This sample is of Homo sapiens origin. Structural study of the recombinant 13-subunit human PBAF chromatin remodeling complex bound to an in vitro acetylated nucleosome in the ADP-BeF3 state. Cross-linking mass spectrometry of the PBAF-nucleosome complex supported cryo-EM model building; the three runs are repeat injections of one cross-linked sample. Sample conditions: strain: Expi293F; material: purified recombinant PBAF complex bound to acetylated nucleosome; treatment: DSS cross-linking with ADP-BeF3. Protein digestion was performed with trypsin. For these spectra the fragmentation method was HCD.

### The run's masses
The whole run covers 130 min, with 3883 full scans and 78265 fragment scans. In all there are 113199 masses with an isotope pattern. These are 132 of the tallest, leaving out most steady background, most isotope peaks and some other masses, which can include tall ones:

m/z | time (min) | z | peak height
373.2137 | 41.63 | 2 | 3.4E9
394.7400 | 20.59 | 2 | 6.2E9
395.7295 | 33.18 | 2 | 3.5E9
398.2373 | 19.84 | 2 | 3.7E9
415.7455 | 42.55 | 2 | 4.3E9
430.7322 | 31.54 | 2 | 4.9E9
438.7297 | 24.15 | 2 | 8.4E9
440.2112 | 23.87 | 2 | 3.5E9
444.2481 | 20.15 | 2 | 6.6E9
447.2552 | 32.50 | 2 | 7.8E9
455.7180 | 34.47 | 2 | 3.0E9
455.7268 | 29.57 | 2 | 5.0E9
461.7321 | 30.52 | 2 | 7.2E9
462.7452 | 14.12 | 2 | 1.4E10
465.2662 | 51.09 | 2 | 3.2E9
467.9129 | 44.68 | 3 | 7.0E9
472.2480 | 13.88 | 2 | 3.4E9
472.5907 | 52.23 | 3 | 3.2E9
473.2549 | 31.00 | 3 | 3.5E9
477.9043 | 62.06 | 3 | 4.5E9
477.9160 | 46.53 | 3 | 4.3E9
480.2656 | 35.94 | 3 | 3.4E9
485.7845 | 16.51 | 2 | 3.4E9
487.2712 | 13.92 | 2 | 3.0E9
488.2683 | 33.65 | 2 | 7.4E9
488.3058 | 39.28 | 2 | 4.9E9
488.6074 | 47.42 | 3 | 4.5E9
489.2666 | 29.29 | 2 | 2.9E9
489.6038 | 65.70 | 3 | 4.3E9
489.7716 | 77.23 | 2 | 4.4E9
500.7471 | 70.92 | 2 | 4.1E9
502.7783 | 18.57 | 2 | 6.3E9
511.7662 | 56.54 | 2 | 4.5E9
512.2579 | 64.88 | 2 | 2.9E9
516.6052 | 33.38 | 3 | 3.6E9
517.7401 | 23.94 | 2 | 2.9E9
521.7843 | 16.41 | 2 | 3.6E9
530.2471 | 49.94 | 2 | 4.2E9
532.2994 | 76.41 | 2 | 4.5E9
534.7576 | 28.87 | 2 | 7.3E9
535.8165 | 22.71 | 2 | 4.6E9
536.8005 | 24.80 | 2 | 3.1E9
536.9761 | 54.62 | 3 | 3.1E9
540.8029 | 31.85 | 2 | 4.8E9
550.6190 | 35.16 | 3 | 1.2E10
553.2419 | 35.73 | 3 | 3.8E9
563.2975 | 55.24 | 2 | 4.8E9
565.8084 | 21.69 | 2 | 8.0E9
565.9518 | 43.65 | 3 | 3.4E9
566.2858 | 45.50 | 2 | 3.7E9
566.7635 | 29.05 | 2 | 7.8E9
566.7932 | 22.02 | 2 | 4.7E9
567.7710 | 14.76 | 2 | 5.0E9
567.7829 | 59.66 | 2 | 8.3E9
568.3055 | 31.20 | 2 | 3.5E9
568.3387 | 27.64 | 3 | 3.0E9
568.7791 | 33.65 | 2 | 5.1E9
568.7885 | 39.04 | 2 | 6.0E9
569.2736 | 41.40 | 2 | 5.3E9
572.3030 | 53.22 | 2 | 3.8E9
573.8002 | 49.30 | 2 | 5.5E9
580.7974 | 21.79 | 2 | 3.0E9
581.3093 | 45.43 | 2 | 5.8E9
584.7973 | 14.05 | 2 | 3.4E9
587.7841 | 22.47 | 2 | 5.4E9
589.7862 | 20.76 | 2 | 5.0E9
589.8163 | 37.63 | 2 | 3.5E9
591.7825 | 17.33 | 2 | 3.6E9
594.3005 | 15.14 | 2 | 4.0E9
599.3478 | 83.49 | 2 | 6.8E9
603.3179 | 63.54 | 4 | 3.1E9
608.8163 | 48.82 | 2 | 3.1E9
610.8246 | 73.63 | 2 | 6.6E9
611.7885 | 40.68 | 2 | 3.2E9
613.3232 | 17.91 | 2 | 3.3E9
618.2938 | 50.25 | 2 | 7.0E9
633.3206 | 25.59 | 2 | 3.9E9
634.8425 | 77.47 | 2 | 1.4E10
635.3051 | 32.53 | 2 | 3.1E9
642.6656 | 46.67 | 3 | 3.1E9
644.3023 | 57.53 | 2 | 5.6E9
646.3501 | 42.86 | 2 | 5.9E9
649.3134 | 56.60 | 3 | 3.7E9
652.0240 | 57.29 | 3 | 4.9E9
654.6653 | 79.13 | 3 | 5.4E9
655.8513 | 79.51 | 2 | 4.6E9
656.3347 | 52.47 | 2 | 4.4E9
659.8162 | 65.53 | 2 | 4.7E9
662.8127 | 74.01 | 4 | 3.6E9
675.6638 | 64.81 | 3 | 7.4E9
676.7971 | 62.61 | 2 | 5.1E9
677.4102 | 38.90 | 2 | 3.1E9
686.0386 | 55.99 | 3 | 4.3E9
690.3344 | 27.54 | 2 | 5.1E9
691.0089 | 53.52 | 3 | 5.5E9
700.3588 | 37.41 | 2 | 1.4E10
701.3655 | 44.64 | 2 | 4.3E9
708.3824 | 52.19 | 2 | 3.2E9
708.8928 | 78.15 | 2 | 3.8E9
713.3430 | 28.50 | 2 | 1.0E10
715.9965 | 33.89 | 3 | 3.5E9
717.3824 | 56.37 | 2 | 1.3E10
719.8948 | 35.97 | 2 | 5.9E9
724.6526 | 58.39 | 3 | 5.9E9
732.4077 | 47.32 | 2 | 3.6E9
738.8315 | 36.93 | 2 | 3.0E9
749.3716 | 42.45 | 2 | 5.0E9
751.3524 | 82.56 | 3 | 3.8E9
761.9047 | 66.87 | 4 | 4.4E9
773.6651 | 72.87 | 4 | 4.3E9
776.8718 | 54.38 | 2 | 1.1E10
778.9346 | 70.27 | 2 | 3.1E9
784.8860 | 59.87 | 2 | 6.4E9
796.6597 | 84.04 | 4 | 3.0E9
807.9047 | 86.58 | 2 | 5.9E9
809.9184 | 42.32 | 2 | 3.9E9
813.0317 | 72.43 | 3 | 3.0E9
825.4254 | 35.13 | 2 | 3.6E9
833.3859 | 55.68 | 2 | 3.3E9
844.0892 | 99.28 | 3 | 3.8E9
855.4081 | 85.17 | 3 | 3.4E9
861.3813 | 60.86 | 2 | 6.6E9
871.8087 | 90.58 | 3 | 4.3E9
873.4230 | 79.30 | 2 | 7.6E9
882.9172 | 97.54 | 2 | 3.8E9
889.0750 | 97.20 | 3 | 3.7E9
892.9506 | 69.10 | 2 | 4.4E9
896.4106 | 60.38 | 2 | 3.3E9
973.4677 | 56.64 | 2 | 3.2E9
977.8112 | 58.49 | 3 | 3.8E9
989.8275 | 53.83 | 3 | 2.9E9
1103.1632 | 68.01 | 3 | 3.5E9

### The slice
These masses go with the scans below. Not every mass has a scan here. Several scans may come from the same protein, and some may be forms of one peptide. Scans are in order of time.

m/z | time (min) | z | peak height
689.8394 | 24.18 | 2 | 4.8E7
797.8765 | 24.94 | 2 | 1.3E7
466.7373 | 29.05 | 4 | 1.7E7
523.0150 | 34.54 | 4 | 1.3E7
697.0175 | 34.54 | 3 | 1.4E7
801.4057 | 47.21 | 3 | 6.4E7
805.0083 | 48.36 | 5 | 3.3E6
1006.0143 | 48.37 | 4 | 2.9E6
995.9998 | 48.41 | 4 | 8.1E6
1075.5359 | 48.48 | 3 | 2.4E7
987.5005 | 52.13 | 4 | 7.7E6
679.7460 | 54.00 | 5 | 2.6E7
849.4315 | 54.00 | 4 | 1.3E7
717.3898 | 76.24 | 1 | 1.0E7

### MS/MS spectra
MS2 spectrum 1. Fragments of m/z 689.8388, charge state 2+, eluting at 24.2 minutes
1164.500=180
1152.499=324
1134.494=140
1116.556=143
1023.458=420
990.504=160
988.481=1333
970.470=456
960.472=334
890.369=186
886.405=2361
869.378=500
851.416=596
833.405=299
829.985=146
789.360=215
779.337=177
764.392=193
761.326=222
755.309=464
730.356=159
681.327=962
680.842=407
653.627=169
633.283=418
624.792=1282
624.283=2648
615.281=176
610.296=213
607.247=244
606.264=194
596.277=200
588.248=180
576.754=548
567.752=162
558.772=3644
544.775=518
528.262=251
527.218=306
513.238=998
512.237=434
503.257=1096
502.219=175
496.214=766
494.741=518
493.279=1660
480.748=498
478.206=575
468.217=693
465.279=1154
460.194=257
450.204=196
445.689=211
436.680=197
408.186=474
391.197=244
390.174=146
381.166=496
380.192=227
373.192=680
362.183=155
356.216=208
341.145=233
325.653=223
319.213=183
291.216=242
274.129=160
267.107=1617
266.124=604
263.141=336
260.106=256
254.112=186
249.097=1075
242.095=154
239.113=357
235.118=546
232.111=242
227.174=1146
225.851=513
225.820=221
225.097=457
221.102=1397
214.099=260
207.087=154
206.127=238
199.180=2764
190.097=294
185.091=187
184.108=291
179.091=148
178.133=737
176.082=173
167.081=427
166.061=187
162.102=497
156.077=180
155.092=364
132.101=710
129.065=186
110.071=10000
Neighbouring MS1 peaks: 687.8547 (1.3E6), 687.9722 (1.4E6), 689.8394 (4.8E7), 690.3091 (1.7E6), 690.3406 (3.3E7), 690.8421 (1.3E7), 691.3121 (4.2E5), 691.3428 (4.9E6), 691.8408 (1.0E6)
Assignments:
- immonium H, 110.071
- y1, 132.101
- PS-H2O internal, 167.081
- PS internal, 185.091
- a2, 199.180
- SH-H2O internal, 207.087
- SH internal, 225.097
- b2, 227.174
- QM-CO internal, 232.111
- HP internal, 235.118
- EH-CO internal, 239.113
- EH-H2O internal, 249.097
- QM internal, 260.106
- y2, 263.141
- HQ internal, 266.124
- EH internal, 267.107
- b3, 356.216
- IEH-H2O internal, 362.183
- IEH internal, 380.192
- y3, 391.197
- a4, 465.279
- b4, 493.279
- b9^2+, 494.741
- PSSSH internal, 496.214
- y9^2+, 512.237
- y4, 528.262
- b10^2+, 558.772
- y10-H2O^2+, 567.752
- y10^2+, 576.754
- y5, 615.281
- b11^2+, 624.283
- y11-NH3^2+, 624.792
- precursor-H2O^2+, 680.842
- precursor-NH3^2+, 681.327
- b7, 764.392
- y7, 789.360
- b8-H2O, 833.405
- b8, 851.416
- y8-NH3, 869.378
- y8, 886.405
- b9-H2O, 970.470
- b9, 988.481
- y9, 1023.458
- b10, 1116.556
- y10-H2O, 1134.494
- y10, 1152.499
Assignment: LIEHPSSSHQML (0.99)

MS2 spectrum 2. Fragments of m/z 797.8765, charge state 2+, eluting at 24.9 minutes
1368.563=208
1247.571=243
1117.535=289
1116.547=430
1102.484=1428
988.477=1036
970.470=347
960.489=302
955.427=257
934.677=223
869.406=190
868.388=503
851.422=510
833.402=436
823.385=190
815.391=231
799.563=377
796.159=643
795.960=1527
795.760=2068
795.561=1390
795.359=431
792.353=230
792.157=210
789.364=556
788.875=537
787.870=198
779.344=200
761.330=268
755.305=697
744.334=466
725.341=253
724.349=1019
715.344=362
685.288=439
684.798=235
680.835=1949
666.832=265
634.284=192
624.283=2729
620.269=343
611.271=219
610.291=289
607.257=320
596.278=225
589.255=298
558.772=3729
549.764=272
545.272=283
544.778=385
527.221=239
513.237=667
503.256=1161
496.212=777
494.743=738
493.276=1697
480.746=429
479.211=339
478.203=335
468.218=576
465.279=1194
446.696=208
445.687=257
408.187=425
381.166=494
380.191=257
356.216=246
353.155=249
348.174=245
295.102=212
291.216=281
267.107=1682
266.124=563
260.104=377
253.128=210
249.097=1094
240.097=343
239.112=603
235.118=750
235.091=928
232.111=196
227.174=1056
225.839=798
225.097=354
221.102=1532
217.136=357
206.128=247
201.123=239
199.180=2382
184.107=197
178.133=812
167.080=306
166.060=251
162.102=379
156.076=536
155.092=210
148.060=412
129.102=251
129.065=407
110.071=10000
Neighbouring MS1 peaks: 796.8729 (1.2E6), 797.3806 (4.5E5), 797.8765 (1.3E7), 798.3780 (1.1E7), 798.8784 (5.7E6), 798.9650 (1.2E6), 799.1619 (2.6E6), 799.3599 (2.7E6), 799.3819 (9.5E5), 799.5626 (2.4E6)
Against scan 1, this peptide measures about 216.08 Da heavier. Shared peaks include scan 1's b3, b4, b8, b9, b9^2+, b10, b10^2+ and b11^2+. Shifted by that mass, divided by the ion's charge: that scan's y1 to 348.174 (y3 here), y2 to 479.211 (y4 here), y4 to 744.334 (y6 here), y8 to 1102.484 (y10 here), y9^2+ to 620.269 (y11^2+ here).
Assignments:
- immonium H, 110.071
- y1, 148.060
- a2, 199.180
- LS internal, 201.123
- SH internal, 225.097
- b2, 227.174
- QM-CO internal, 232.111
- y2, 235.091
- HP internal, 235.118
- EH-CO internal, 239.112
- EH-H2O internal, 249.097
- QM internal, 260.104
- HQ internal, 266.124
- EH internal, 267.107
- y3, 348.174
- SHQ internal, 353.155
- b3, 356.216
- IEH internal, 380.191
- a4, 465.279
- y4, 479.211
- b4, 493.276
- b9^2+, 494.743
- PSSSH internal, 496.212
- b10-H2O^2+, 549.764
- b10^2+, 558.772
- y5-H2O, 589.255
- y11-H2O^2+, 611.271
- y11^2+, 620.269
- b11^2+, 624.283
- b12^2+, 680.835
- y12^2+, 684.798
- b13-H2O^2+, 715.344
- b13^2+, 724.349
- y6, 744.334
- precursor-H2O^2+, 788.875
- precursor-NH3^2+, 789.364
- b8-H2O, 833.402
- b8, 851.422
- a9, 960.489
- b9-H2O, 970.470
- b9, 988.477
- y10, 1102.484
- b10, 1116.547
- b11, 1247.571
- y12, 1368.563
Assignment: LIEHPSSSHQMLSE (0.99)

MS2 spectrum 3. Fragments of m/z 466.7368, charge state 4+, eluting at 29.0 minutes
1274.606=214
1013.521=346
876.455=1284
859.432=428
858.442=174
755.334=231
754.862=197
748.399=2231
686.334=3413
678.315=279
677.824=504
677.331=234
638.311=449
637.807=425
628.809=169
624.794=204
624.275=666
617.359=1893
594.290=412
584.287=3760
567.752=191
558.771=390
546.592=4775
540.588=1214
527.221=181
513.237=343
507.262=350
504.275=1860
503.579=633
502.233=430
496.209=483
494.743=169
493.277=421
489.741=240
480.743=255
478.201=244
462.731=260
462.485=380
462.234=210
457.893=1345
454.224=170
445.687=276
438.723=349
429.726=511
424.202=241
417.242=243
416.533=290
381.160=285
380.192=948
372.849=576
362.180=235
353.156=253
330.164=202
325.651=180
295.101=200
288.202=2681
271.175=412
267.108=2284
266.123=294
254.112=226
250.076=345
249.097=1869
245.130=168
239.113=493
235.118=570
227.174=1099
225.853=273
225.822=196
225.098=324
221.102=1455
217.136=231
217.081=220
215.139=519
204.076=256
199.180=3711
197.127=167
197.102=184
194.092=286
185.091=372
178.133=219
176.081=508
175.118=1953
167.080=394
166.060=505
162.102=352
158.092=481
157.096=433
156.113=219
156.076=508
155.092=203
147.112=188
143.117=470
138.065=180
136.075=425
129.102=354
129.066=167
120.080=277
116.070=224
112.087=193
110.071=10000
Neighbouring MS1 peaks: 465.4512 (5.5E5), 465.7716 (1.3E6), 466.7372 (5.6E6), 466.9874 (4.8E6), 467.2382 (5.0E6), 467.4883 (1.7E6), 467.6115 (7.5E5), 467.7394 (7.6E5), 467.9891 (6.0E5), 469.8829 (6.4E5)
Compared with scan 2, this peptide measures about 269.18 Da heavier. Shared peaks include that scan's b2, b4, b9^2+ and b10^2+. Shifted by that mass: scan 2's y1 to 417.242 (y3 here), y2 to 504.275 (y4 here), y3 to 617.359 (y5 here), y4 to 748.399 (y6 here), y6 to 1013.521 (y8 here).
Assignments:
- immonium H, 110.071
- immonium R-NH3, 112.087
- PS-CO internal, 157.096
- y1-NH3, 158.092
- PS-H2O internal, 167.080
- y1, 175.118
- PS internal, 185.091
- SH-CO internal, 197.102
- a2, 199.180
- SE internal, 217.081
- ML-CO internal, 217.136
- SH internal, 225.098
- b2, 227.174
- HP internal, 235.118
- EH-CO internal, 239.113
- ML internal, 245.130
- EH-H2O internal, 249.097
- HQ internal, 266.123
- EH internal, 267.108
- y2-NH3, 271.175
- y2, 288.202
- b9^3+, 330.164
- SHQ internal, 353.156
- IEH-H2O internal, 362.180
- b10^3+, 372.849
- IEH internal, 380.192
- b11^3+, 416.533
- y3, 417.242
- y7-H2O^2+, 429.726
- b12^3+, 454.224
- y12^3+, 457.893
- precursor-H2O^4+, 462.234
- precursor-NH3^4+, 462.485
- precursor-NH3^4+ 13C, 462.731
- b4, 493.277
- b9^2+, 494.743
- PSSSH internal, 496.209
- y13^3+, 503.579
- y4, 504.275
- y8^2+, 507.262
- y14^3+, 546.592
- b10^2+, 558.771
- y15^3+, 584.287
- y10^2+, 594.290
- y5, 617.359
- PSSSHQ internal, 624.275
- y11-H2O^2+, 628.809
- y11^2+, 637.807
- y11^2+ 13C, 638.311
- y12-H2O^2+, 677.331
- y12-NH3^2+, 677.824
- y12^2+, 686.334
- y6, 748.399
- y13^2+, 754.862
- y7-H2O, 858.442
- y7-NH3, 859.432
- y7, 876.455
- y8, 1013.521
- y11, 1274.606
Assignment: LIEHPSSSHQMLSEIR (0.99)

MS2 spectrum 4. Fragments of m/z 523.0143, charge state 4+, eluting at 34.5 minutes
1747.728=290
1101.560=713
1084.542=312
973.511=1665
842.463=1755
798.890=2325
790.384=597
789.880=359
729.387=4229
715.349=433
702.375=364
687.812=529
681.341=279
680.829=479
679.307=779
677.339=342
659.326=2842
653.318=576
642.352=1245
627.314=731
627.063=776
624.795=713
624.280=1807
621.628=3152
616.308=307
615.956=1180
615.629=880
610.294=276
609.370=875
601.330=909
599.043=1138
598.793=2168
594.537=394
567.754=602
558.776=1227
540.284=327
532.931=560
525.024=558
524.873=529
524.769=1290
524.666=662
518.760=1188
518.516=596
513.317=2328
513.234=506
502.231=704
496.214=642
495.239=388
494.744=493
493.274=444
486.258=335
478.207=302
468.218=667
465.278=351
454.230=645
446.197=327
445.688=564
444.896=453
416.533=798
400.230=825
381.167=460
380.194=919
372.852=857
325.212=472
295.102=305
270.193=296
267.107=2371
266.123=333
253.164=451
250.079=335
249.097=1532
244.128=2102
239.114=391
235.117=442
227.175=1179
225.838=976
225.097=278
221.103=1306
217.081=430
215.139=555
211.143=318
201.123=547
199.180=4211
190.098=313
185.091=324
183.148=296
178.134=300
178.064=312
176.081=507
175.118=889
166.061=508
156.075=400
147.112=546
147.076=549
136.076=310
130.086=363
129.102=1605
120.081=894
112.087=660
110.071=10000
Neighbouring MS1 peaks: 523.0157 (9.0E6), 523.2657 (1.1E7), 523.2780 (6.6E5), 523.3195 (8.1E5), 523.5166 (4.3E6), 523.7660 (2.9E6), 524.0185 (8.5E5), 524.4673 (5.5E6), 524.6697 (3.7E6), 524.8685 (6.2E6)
Relative to scan 3, this peptide measures about 225.11 Da heavier. The peaks in common include scan 3's b2, b4, b9^2+, b10^2+, b10^3+, b11^3+ and b12^3+. Moved by the same mass: that scan's y1 to 400.230 (y3 here), y2 to 513.317 (y4 here), y3 to 642.352 (y5 here), y4 to 729.387 (y6 here), y5 to 842.463 (y7 here).
Assignments:
- immonium H, 110.071
- immonium R-NH3, 112.087
- y1, 147.076
- PS internal, 185.091
- a2, 199.180
- LS internal, 201.123
- SE internal, 217.081
- SH internal, 225.097
- b2, 227.175
- HP internal, 235.117
- EH-CO internal, 239.114
- y2, 244.128
- EH-H2O internal, 249.097
- HQ internal, 266.123
- EH internal, 267.107
- IR internal, 270.193
- b10^3+, 372.852
- IEH internal, 380.194
- y3, 400.230
- b11^3+, 416.533
- b12^3+, 454.230
- a4, 465.278
- b4, 493.274
- b9^2+, 494.744
- PSSSH internal, 496.214
- y4, 513.317
- precursor-H2O^4+, 518.516
- precursor-NH3^4+, 518.760
- y14^3+, 532.931
- b10^2+, 558.776
- y16^3+, 621.628
- y5, 642.352
- y17^3+, 659.326
- b12^2+, 680.829
- b13-H2O^2+, 715.349
- y6, 729.387
- y14-H2O^2+, 789.880
- y14-NH3^2+, 790.384
- y14^2+, 798.890
- y7, 842.463
- y8, 973.511
- y9-NH3, 1084.542
- y9, 1101.560
Assignment: LIEHPSSSHQMLSEIRPQ (0.99)

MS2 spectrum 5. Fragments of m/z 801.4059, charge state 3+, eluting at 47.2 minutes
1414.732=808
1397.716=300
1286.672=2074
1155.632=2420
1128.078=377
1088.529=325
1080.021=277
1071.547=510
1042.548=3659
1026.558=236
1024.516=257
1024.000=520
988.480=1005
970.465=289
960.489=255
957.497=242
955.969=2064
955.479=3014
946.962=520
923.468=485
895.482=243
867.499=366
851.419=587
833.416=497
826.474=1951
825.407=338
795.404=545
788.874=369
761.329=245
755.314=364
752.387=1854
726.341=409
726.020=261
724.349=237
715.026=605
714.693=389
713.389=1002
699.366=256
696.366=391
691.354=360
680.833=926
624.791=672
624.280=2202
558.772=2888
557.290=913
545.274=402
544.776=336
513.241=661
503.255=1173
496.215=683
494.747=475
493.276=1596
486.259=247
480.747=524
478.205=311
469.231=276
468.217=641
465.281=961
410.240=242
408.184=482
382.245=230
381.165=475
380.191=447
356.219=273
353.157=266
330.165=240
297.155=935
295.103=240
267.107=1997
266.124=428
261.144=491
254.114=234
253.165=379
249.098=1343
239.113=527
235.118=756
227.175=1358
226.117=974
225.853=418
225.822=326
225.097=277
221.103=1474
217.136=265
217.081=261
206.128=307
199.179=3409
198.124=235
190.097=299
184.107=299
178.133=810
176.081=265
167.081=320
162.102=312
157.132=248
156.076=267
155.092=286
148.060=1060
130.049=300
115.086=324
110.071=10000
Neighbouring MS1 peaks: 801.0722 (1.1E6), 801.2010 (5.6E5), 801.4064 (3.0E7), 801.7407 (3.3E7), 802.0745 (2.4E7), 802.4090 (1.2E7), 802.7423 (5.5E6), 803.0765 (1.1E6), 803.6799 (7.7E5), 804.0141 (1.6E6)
Compared with scan 4, the neutral mass is about 313.17 Da heavier. Shared peaks include scan 4's b2, b4, b9^2+, b10^2+ and b12^2+. Moved by the same mass: scan 4's y2 to 557.290 (y5 here), y3 to 713.389 (y6 here), y4 to 826.474 (y7 here), y6 to 1042.548 (y9 here), y7 to 1155.632 (y10 here).
Assignments:
- immonium H, 110.071
- y1-H2O, 130.049
- y1, 148.060
- PQ-CO internal, 198.124
- a2, 199.179
- SE internal, 217.081
- SH internal, 225.097
- PQ internal, 226.117
- b2, 227.175
- HP internal, 235.118
- EH-CO internal, 239.113
- EH-H2O internal, 249.098
- y2, 261.144
- HQ internal, 266.124
- EH internal, 267.107
- PQA internal, 297.155
- LSE internal, 330.165
- SHQ internal, 353.157
- b3, 356.219
- IEH internal, 380.191
- PQAI internal, 410.240
- a4, 465.281
- b4, 493.276
- b9^2+, 494.747
- PSSSH internal, 496.215
- y5, 557.290
- b10^2+, 558.772
- b12^2+, 680.833
- y6-NH3, 696.366
- y6, 713.389
- b13^2+, 724.349
- y19^3+, 726.020
- b14^2+, 788.874
- precursor-H2O^3+, 795.404
- y7, 826.474
- b8-H2O, 833.416
- b8, 851.419
- b16^2+, 923.468
- y17-NH3^2+, 946.962
- y17^2+, 955.479
- a9, 960.489
- b9-H2O, 970.465
- b9, 988.480
- y18^2+, 1024.000
- y9, 1042.548
- b19^2+, 1071.547
- y19^2+, 1088.529
- b20^2+, 1128.078
- y10, 1155.632
- y11, 1286.672
- y12-NH3, 1397.716
- y12, 1414.732
Assignment: LIEHPSSSHQMLSEIRPQAIE (0.99)

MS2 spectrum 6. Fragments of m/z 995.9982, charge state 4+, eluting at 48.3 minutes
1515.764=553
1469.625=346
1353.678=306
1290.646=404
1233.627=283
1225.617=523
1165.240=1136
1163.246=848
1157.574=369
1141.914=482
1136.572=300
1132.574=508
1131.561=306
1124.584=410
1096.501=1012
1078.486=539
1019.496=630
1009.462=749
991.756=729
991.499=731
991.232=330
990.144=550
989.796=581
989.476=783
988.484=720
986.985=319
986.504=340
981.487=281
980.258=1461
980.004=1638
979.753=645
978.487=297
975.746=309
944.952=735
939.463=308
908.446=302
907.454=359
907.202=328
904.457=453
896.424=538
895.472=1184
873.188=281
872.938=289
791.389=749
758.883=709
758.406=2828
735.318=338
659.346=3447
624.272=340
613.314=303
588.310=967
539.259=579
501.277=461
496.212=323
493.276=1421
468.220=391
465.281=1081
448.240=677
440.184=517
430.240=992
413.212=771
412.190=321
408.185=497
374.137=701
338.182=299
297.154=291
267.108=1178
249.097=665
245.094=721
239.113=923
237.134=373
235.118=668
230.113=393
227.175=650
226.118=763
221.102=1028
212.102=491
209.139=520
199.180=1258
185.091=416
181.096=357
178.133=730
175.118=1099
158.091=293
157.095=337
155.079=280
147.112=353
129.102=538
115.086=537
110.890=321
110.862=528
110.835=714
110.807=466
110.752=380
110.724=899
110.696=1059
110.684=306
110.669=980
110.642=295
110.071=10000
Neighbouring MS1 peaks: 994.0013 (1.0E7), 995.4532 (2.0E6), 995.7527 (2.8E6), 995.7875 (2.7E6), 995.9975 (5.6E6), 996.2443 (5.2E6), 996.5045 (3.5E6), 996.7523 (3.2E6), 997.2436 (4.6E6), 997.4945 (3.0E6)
Assignments:
- immonium H, 110.071
- PS-CO internal, 157.095
- y1-NH3, 158.091
- y1, 175.118
- PS internal, 185.091
- a2, 199.180
- HV-CO internal, 209.139
- QT-H2O internal, 212.102
- TH-H2O internal, 221.102
- b2, 227.175
- QT internal, 230.113
- HP internal, 235.118
- HV internal, 237.134
- TH internal, 239.113
- EH-H2O internal, 249.097
- EH internal, 267.108
- THV internal, 338.182
- y4-NH3, 413.212
- y4, 430.240
- SSHQ internal, 440.184
- y9^2+, 448.240
- a4, 465.281
- TQTH internal, 468.220
- b4, 493.276
- PSSSH internal, 496.212
- y5, 501.277
- y6, 588.310
- y12^2+, 613.314
- PSSSHQ internal, 624.272
- y7, 659.346
- y8, 758.406
- y9, 895.472
- y33^4+, 907.202
- y33^4+ 13C, 907.454
- y34^4+, 939.463
- precursor-CH4SO^4+, 980.004
- precursor-CH4SO^4+ 13C, 980.258
- b9, 988.484
- precursor-H2O^4+, 991.499
- precursor-H2O^4+ 13C, 991.756
- y11, 1124.584
- b20^2+, 1136.572
- y12, 1225.617
- y13, 1353.678
Assignment: LIEHPSSSHQM[+15.9949]LSEIRPQ[+0.9840]AIEQVQTQTHVASAPASR (0.30) or LIEHPSSSHQ[+0.9840]M[+15.9949]LSEIRPQAIEQVQTQTHVASAPASR (0.30) or LIEHPSSSHQM[+15.9949]LSEIRPQAIEQ[+0.9840]VQTQTHVASAPASR (0.10) or LIEHPSSSHQM[+15.9949]LSEIRPQAIEQVQTQTHVASAPASR selected as M+1 (0.05)

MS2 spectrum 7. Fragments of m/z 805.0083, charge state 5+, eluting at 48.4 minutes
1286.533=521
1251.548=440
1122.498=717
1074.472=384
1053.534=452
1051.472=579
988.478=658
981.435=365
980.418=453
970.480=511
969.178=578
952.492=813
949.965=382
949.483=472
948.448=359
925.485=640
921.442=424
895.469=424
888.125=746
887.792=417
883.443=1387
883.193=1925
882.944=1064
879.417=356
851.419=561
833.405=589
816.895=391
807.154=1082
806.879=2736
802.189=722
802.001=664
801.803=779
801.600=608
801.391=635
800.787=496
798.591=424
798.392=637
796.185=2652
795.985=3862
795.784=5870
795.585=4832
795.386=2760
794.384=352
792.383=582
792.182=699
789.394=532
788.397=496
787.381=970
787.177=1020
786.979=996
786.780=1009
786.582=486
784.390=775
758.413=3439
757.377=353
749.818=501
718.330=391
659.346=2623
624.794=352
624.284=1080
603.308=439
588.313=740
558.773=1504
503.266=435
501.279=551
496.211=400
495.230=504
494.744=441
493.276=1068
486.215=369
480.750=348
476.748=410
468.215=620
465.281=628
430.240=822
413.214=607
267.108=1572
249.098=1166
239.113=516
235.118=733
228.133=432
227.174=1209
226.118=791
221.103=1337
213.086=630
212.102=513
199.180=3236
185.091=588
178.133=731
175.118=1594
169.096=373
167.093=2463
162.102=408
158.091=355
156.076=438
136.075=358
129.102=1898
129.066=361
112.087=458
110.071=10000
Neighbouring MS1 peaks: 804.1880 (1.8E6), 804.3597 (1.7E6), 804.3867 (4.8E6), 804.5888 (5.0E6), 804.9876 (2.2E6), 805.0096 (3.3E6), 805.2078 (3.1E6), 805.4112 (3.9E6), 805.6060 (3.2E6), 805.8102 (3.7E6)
Assignments:
- immonium H, 110.071
- immonium R-NH3, 112.087
- y1-NH3, 158.091
- y1, 175.118
- a2, 199.180
- b2, 227.174
- y4-NH3, 413.214
- y4, 430.240
- a4, 465.281
- y9^2+, 476.748
- b4, 493.276
- b9^2+, 494.744
- PSSSH internal, 496.211
- y5, 501.279
- b10^2+, 558.773
- y6, 588.313
- b11^2+, 624.284
- y7, 659.346
- y8, 758.413
- precursor-NH3^5+, 801.600
- precursor-NH3^5+ 13C, 801.803
- precursor-NH3^5+ 13C2, 802.001
- b8-H2O, 833.405
- b8, 851.419
- y24^3+, 887.792
- y24^3+ 13C, 888.125
- y25^3+, 925.485
- y9, 952.492
- y26^3+, 969.178
- b9-H2O, 970.480
- b9, 988.478
- y10, 1053.534
Assignment: LIEHPSSSHQMLSEIRPQAIEQVQTQTH[+57.0215]VASAPASR (0.40)

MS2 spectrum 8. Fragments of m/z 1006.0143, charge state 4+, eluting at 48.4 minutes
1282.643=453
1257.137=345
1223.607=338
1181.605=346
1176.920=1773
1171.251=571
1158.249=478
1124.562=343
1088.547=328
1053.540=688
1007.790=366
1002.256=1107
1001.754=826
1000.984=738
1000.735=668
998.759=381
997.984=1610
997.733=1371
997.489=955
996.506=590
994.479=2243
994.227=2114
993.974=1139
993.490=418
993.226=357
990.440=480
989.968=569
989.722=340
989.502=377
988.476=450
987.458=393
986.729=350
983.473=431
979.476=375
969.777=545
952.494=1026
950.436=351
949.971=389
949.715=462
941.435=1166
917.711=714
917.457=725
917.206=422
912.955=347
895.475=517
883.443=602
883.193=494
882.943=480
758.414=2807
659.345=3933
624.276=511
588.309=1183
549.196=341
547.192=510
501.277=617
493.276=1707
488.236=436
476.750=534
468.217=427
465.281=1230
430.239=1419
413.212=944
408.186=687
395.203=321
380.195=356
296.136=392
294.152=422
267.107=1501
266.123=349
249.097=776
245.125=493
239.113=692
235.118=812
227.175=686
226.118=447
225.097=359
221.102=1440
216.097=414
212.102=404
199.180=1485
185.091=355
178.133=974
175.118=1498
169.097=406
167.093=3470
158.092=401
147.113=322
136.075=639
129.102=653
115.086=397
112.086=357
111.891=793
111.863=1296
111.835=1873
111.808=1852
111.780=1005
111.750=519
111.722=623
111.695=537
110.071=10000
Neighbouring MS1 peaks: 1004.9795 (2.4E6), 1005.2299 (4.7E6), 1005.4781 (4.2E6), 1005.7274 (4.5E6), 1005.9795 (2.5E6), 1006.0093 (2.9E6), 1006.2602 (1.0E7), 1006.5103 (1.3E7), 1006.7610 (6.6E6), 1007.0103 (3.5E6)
Assignments:
- immonium H, 110.071
- immonium R-NH3, 112.086
- y1-NH3, 158.092
- y1, 175.118
- a2, 199.180
- b2, 227.175
- y2-NH3, 245.125
- IEH internal, 380.195
- TH[+57.0215]V internal, 395.203
- y4-NH3, 413.212
- y4, 430.239
- a4, 465.281
- y9^2+, 476.750
- b4, 493.276
- y5, 501.277
- y6, 588.309
- PSSSHQ internal, 624.276
- y7, 659.345
- y8, 758.414
- y33^4+, 917.206
- y33^4+ 13C, 917.457
- y33^4+ 13C2, 917.711
- y9, 952.494
- b9, 988.476
- precursor-NH3^4+, 1001.754
- y10, 1053.540
- y20^2+, 1088.547
- y32^3+, 1176.920
- y11, 1181.605
- y12, 1282.643
Assignment: LIEHPSSSHQMLSEIRPQAIEQVQTQTH[+57.0215]VASAPASR (0.40)

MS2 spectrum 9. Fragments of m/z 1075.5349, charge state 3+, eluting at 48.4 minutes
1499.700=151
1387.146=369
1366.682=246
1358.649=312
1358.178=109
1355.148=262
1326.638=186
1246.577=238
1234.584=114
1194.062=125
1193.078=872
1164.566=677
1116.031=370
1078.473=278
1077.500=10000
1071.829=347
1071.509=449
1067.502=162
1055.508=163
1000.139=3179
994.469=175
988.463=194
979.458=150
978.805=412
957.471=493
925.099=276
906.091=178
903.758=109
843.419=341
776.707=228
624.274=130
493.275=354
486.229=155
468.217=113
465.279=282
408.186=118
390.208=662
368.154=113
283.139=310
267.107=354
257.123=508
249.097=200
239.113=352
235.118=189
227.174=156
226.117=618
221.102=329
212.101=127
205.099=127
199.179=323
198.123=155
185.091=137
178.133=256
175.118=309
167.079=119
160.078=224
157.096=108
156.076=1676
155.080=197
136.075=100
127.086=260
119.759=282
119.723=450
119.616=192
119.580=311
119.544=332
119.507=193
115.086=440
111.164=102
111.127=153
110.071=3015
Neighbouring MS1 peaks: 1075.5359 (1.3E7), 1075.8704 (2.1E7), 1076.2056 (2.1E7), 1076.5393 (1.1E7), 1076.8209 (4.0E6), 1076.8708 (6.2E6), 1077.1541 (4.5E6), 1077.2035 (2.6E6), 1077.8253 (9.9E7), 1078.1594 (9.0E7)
Assignments:
- immonium H, 110.071
- y1, 156.076
- a2, 199.179
- b2, 227.174
- y2-H2O, 239.113
- y2, 257.123
- y3-NH3, 368.154
- a4, 465.279
- y4-H2O, 468.217
- y4, 486.229
- b4, 493.275
- PSSSHQ internal, 624.274
Assignment: LIEHPSSSHQMLSEIRPQAIEQVQTQTH (0.60)

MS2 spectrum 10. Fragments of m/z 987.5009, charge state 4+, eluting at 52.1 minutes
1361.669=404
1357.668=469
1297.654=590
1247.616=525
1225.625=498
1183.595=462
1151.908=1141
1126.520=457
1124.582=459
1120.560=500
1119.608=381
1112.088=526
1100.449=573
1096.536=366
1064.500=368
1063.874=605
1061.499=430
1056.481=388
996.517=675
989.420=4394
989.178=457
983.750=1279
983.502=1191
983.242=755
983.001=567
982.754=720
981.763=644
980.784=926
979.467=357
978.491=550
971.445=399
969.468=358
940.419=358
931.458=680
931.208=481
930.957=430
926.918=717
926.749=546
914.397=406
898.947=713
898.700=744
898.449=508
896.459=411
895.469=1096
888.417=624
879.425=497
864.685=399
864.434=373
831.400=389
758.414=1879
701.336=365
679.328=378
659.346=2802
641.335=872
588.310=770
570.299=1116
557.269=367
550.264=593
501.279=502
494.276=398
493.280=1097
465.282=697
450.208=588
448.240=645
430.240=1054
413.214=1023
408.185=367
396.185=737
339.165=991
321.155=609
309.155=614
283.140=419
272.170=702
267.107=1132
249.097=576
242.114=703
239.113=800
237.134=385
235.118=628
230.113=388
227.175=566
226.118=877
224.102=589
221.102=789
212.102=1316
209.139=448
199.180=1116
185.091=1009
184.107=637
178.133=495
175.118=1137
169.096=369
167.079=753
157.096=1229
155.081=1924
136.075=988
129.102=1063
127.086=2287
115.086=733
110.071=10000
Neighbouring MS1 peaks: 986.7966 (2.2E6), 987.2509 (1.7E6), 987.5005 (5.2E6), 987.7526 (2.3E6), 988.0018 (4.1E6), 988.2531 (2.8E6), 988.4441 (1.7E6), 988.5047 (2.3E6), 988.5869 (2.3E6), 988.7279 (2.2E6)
Assignments: no ion series assigned
Assignment: unidentified

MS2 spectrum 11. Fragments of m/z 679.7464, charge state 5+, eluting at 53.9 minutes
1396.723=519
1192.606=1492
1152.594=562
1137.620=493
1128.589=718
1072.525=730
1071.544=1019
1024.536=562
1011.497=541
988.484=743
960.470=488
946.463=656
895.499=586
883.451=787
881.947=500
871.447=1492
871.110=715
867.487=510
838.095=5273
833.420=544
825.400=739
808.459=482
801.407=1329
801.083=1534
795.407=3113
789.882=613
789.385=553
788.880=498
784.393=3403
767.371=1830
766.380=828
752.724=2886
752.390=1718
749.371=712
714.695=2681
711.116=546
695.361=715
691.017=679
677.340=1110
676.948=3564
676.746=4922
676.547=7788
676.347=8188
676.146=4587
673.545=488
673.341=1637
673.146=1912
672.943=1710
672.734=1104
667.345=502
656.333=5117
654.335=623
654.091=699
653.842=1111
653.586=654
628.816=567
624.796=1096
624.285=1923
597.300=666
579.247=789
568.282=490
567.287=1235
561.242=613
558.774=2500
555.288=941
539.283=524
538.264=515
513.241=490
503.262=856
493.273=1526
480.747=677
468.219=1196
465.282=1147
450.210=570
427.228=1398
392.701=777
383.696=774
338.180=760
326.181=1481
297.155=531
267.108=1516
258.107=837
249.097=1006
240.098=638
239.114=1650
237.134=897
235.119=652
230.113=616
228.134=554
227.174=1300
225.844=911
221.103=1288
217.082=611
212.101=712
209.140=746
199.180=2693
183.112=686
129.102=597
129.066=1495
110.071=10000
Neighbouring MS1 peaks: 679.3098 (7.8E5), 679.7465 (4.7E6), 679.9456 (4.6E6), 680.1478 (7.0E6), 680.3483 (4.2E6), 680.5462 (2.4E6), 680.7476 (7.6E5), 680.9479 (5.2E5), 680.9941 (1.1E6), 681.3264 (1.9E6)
Against scan 5, the neutral mass is about 992.50 Da heavier. Shared peaks include scan 5's b2, b4, b9, b10^2+, b14^2+ and b19^2+.
Assignments:
- immonium H, 110.071
- a2, 199.180
- HV-CO internal, 209.140
- QT-H2O internal, 212.101
- SE internal, 217.082
- TH-H2O internal, 221.103
- b2, 227.174
- QV internal, 228.134
- QT internal, 230.113
- HP internal, 235.119
- HV internal, 237.134
- TH internal, 239.114
- EQ-H2O internal, 240.098
- EH-H2O internal, 249.097
- EQ internal, 258.107
- EH internal, 267.108
- PQA internal, 297.155
- y3, 326.181
- THV internal, 338.180
- y7-H2O^2+, 383.696
- y7^2+, 392.701
- y4, 427.228
- a4, 465.282
- TQTH internal, 468.219
- b4, 493.273
- y5-NH3, 538.264
- PQAIE internal, 539.283
- y5, 555.288
- b10^2+, 558.774
- b11^2+, 624.285
- y12-H2O^2+, 653.842
- y12-NH3^2+, 654.335
- y6, 656.333
- precursor-H2O^5+, 676.146
- precursor-NH3^5+, 676.347
- precursor-NH3^5+ 13C, 676.547
- precursor-NH3^5+ 13C2, 676.746
- precursor-NH3^5+ 13C3, 676.948
- b18^3+, 691.017
- b19^3+, 714.695
- b20^3+, 752.390
- b20^3+ 13C, 752.724
- y7-H2O, 766.380
- y7-NH3, 767.371
- y7, 784.393
- b14^2+, 788.880
- b14^2+ 13C, 789.385
- b14^2+ 13C2, 789.882
- b21^3+, 795.407
- b8-H2O, 833.420
- b22^3+, 838.095
- b23^3+, 871.110
- b23^3+ 13C, 871.447
- y8, 883.451
- b9, 988.484
- b19^2+, 1071.544
- b21^2+, 1192.606
Assignment: LIEHPSSSHQMLSEIRPQAIEQVQTQTHVA (0.99)

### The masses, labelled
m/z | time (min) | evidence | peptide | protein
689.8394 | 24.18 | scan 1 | LIEHPSSSHQML | ARID2
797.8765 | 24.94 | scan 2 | LIEHPSSSHQMLSE | ARID2
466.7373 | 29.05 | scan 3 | LIEHPSSSHQMLSEIR | ARID2
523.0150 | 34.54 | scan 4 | LIEHPSSSHQMLSEIRPQ | ARID2
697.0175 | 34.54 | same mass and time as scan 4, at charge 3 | LIEHPSSSHQMLSEIRPQ | ARID2
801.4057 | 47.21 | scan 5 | LIEHPSSSHQMLSEIRPQAIE | ARID2
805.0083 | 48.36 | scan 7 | LIEHPSSSHQMLSEIRPQAIEQVQTQTH[+57.0215]VASAPASR (only a guess) | ARID2, if the peptide is right
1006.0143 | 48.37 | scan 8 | LIEHPSSSHQMLSEIRPQAIEQVQTQTH[+57.0215]VASAPASR (only a guess) | ARID2, if the peptide is right
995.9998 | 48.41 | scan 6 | LIEHPSSSHQM[+15.9949]LSEIRPQ[+0.9840]AIEQVQTQTHVASAPASR (only a guess) | ARID2, if the peptide is right
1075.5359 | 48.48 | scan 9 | LIEHPSSSHQMLSEIRPQAIEQVQTQTH (uncertain) | ARID2, if the peptide is right
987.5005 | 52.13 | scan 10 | unknown | -
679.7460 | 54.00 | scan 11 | LIEHPSSSHQMLSEIRPQAIEQVQTQTHVA | ARID2
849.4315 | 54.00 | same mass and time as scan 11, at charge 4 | LIEHPSSSHQMLSEIRPQAIEQVQTQTHVA | ARID2
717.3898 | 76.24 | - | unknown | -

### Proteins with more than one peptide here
- Scans 1, 2, 3, 4, 5 and 11: 6 peptides of AT-rich interactive domain-containing protein 2 (ARID2, Q68CP9). These scans cover residues 467-496 of its 1835 residues. Scans 6, 7, 8 and 9 may belong here too.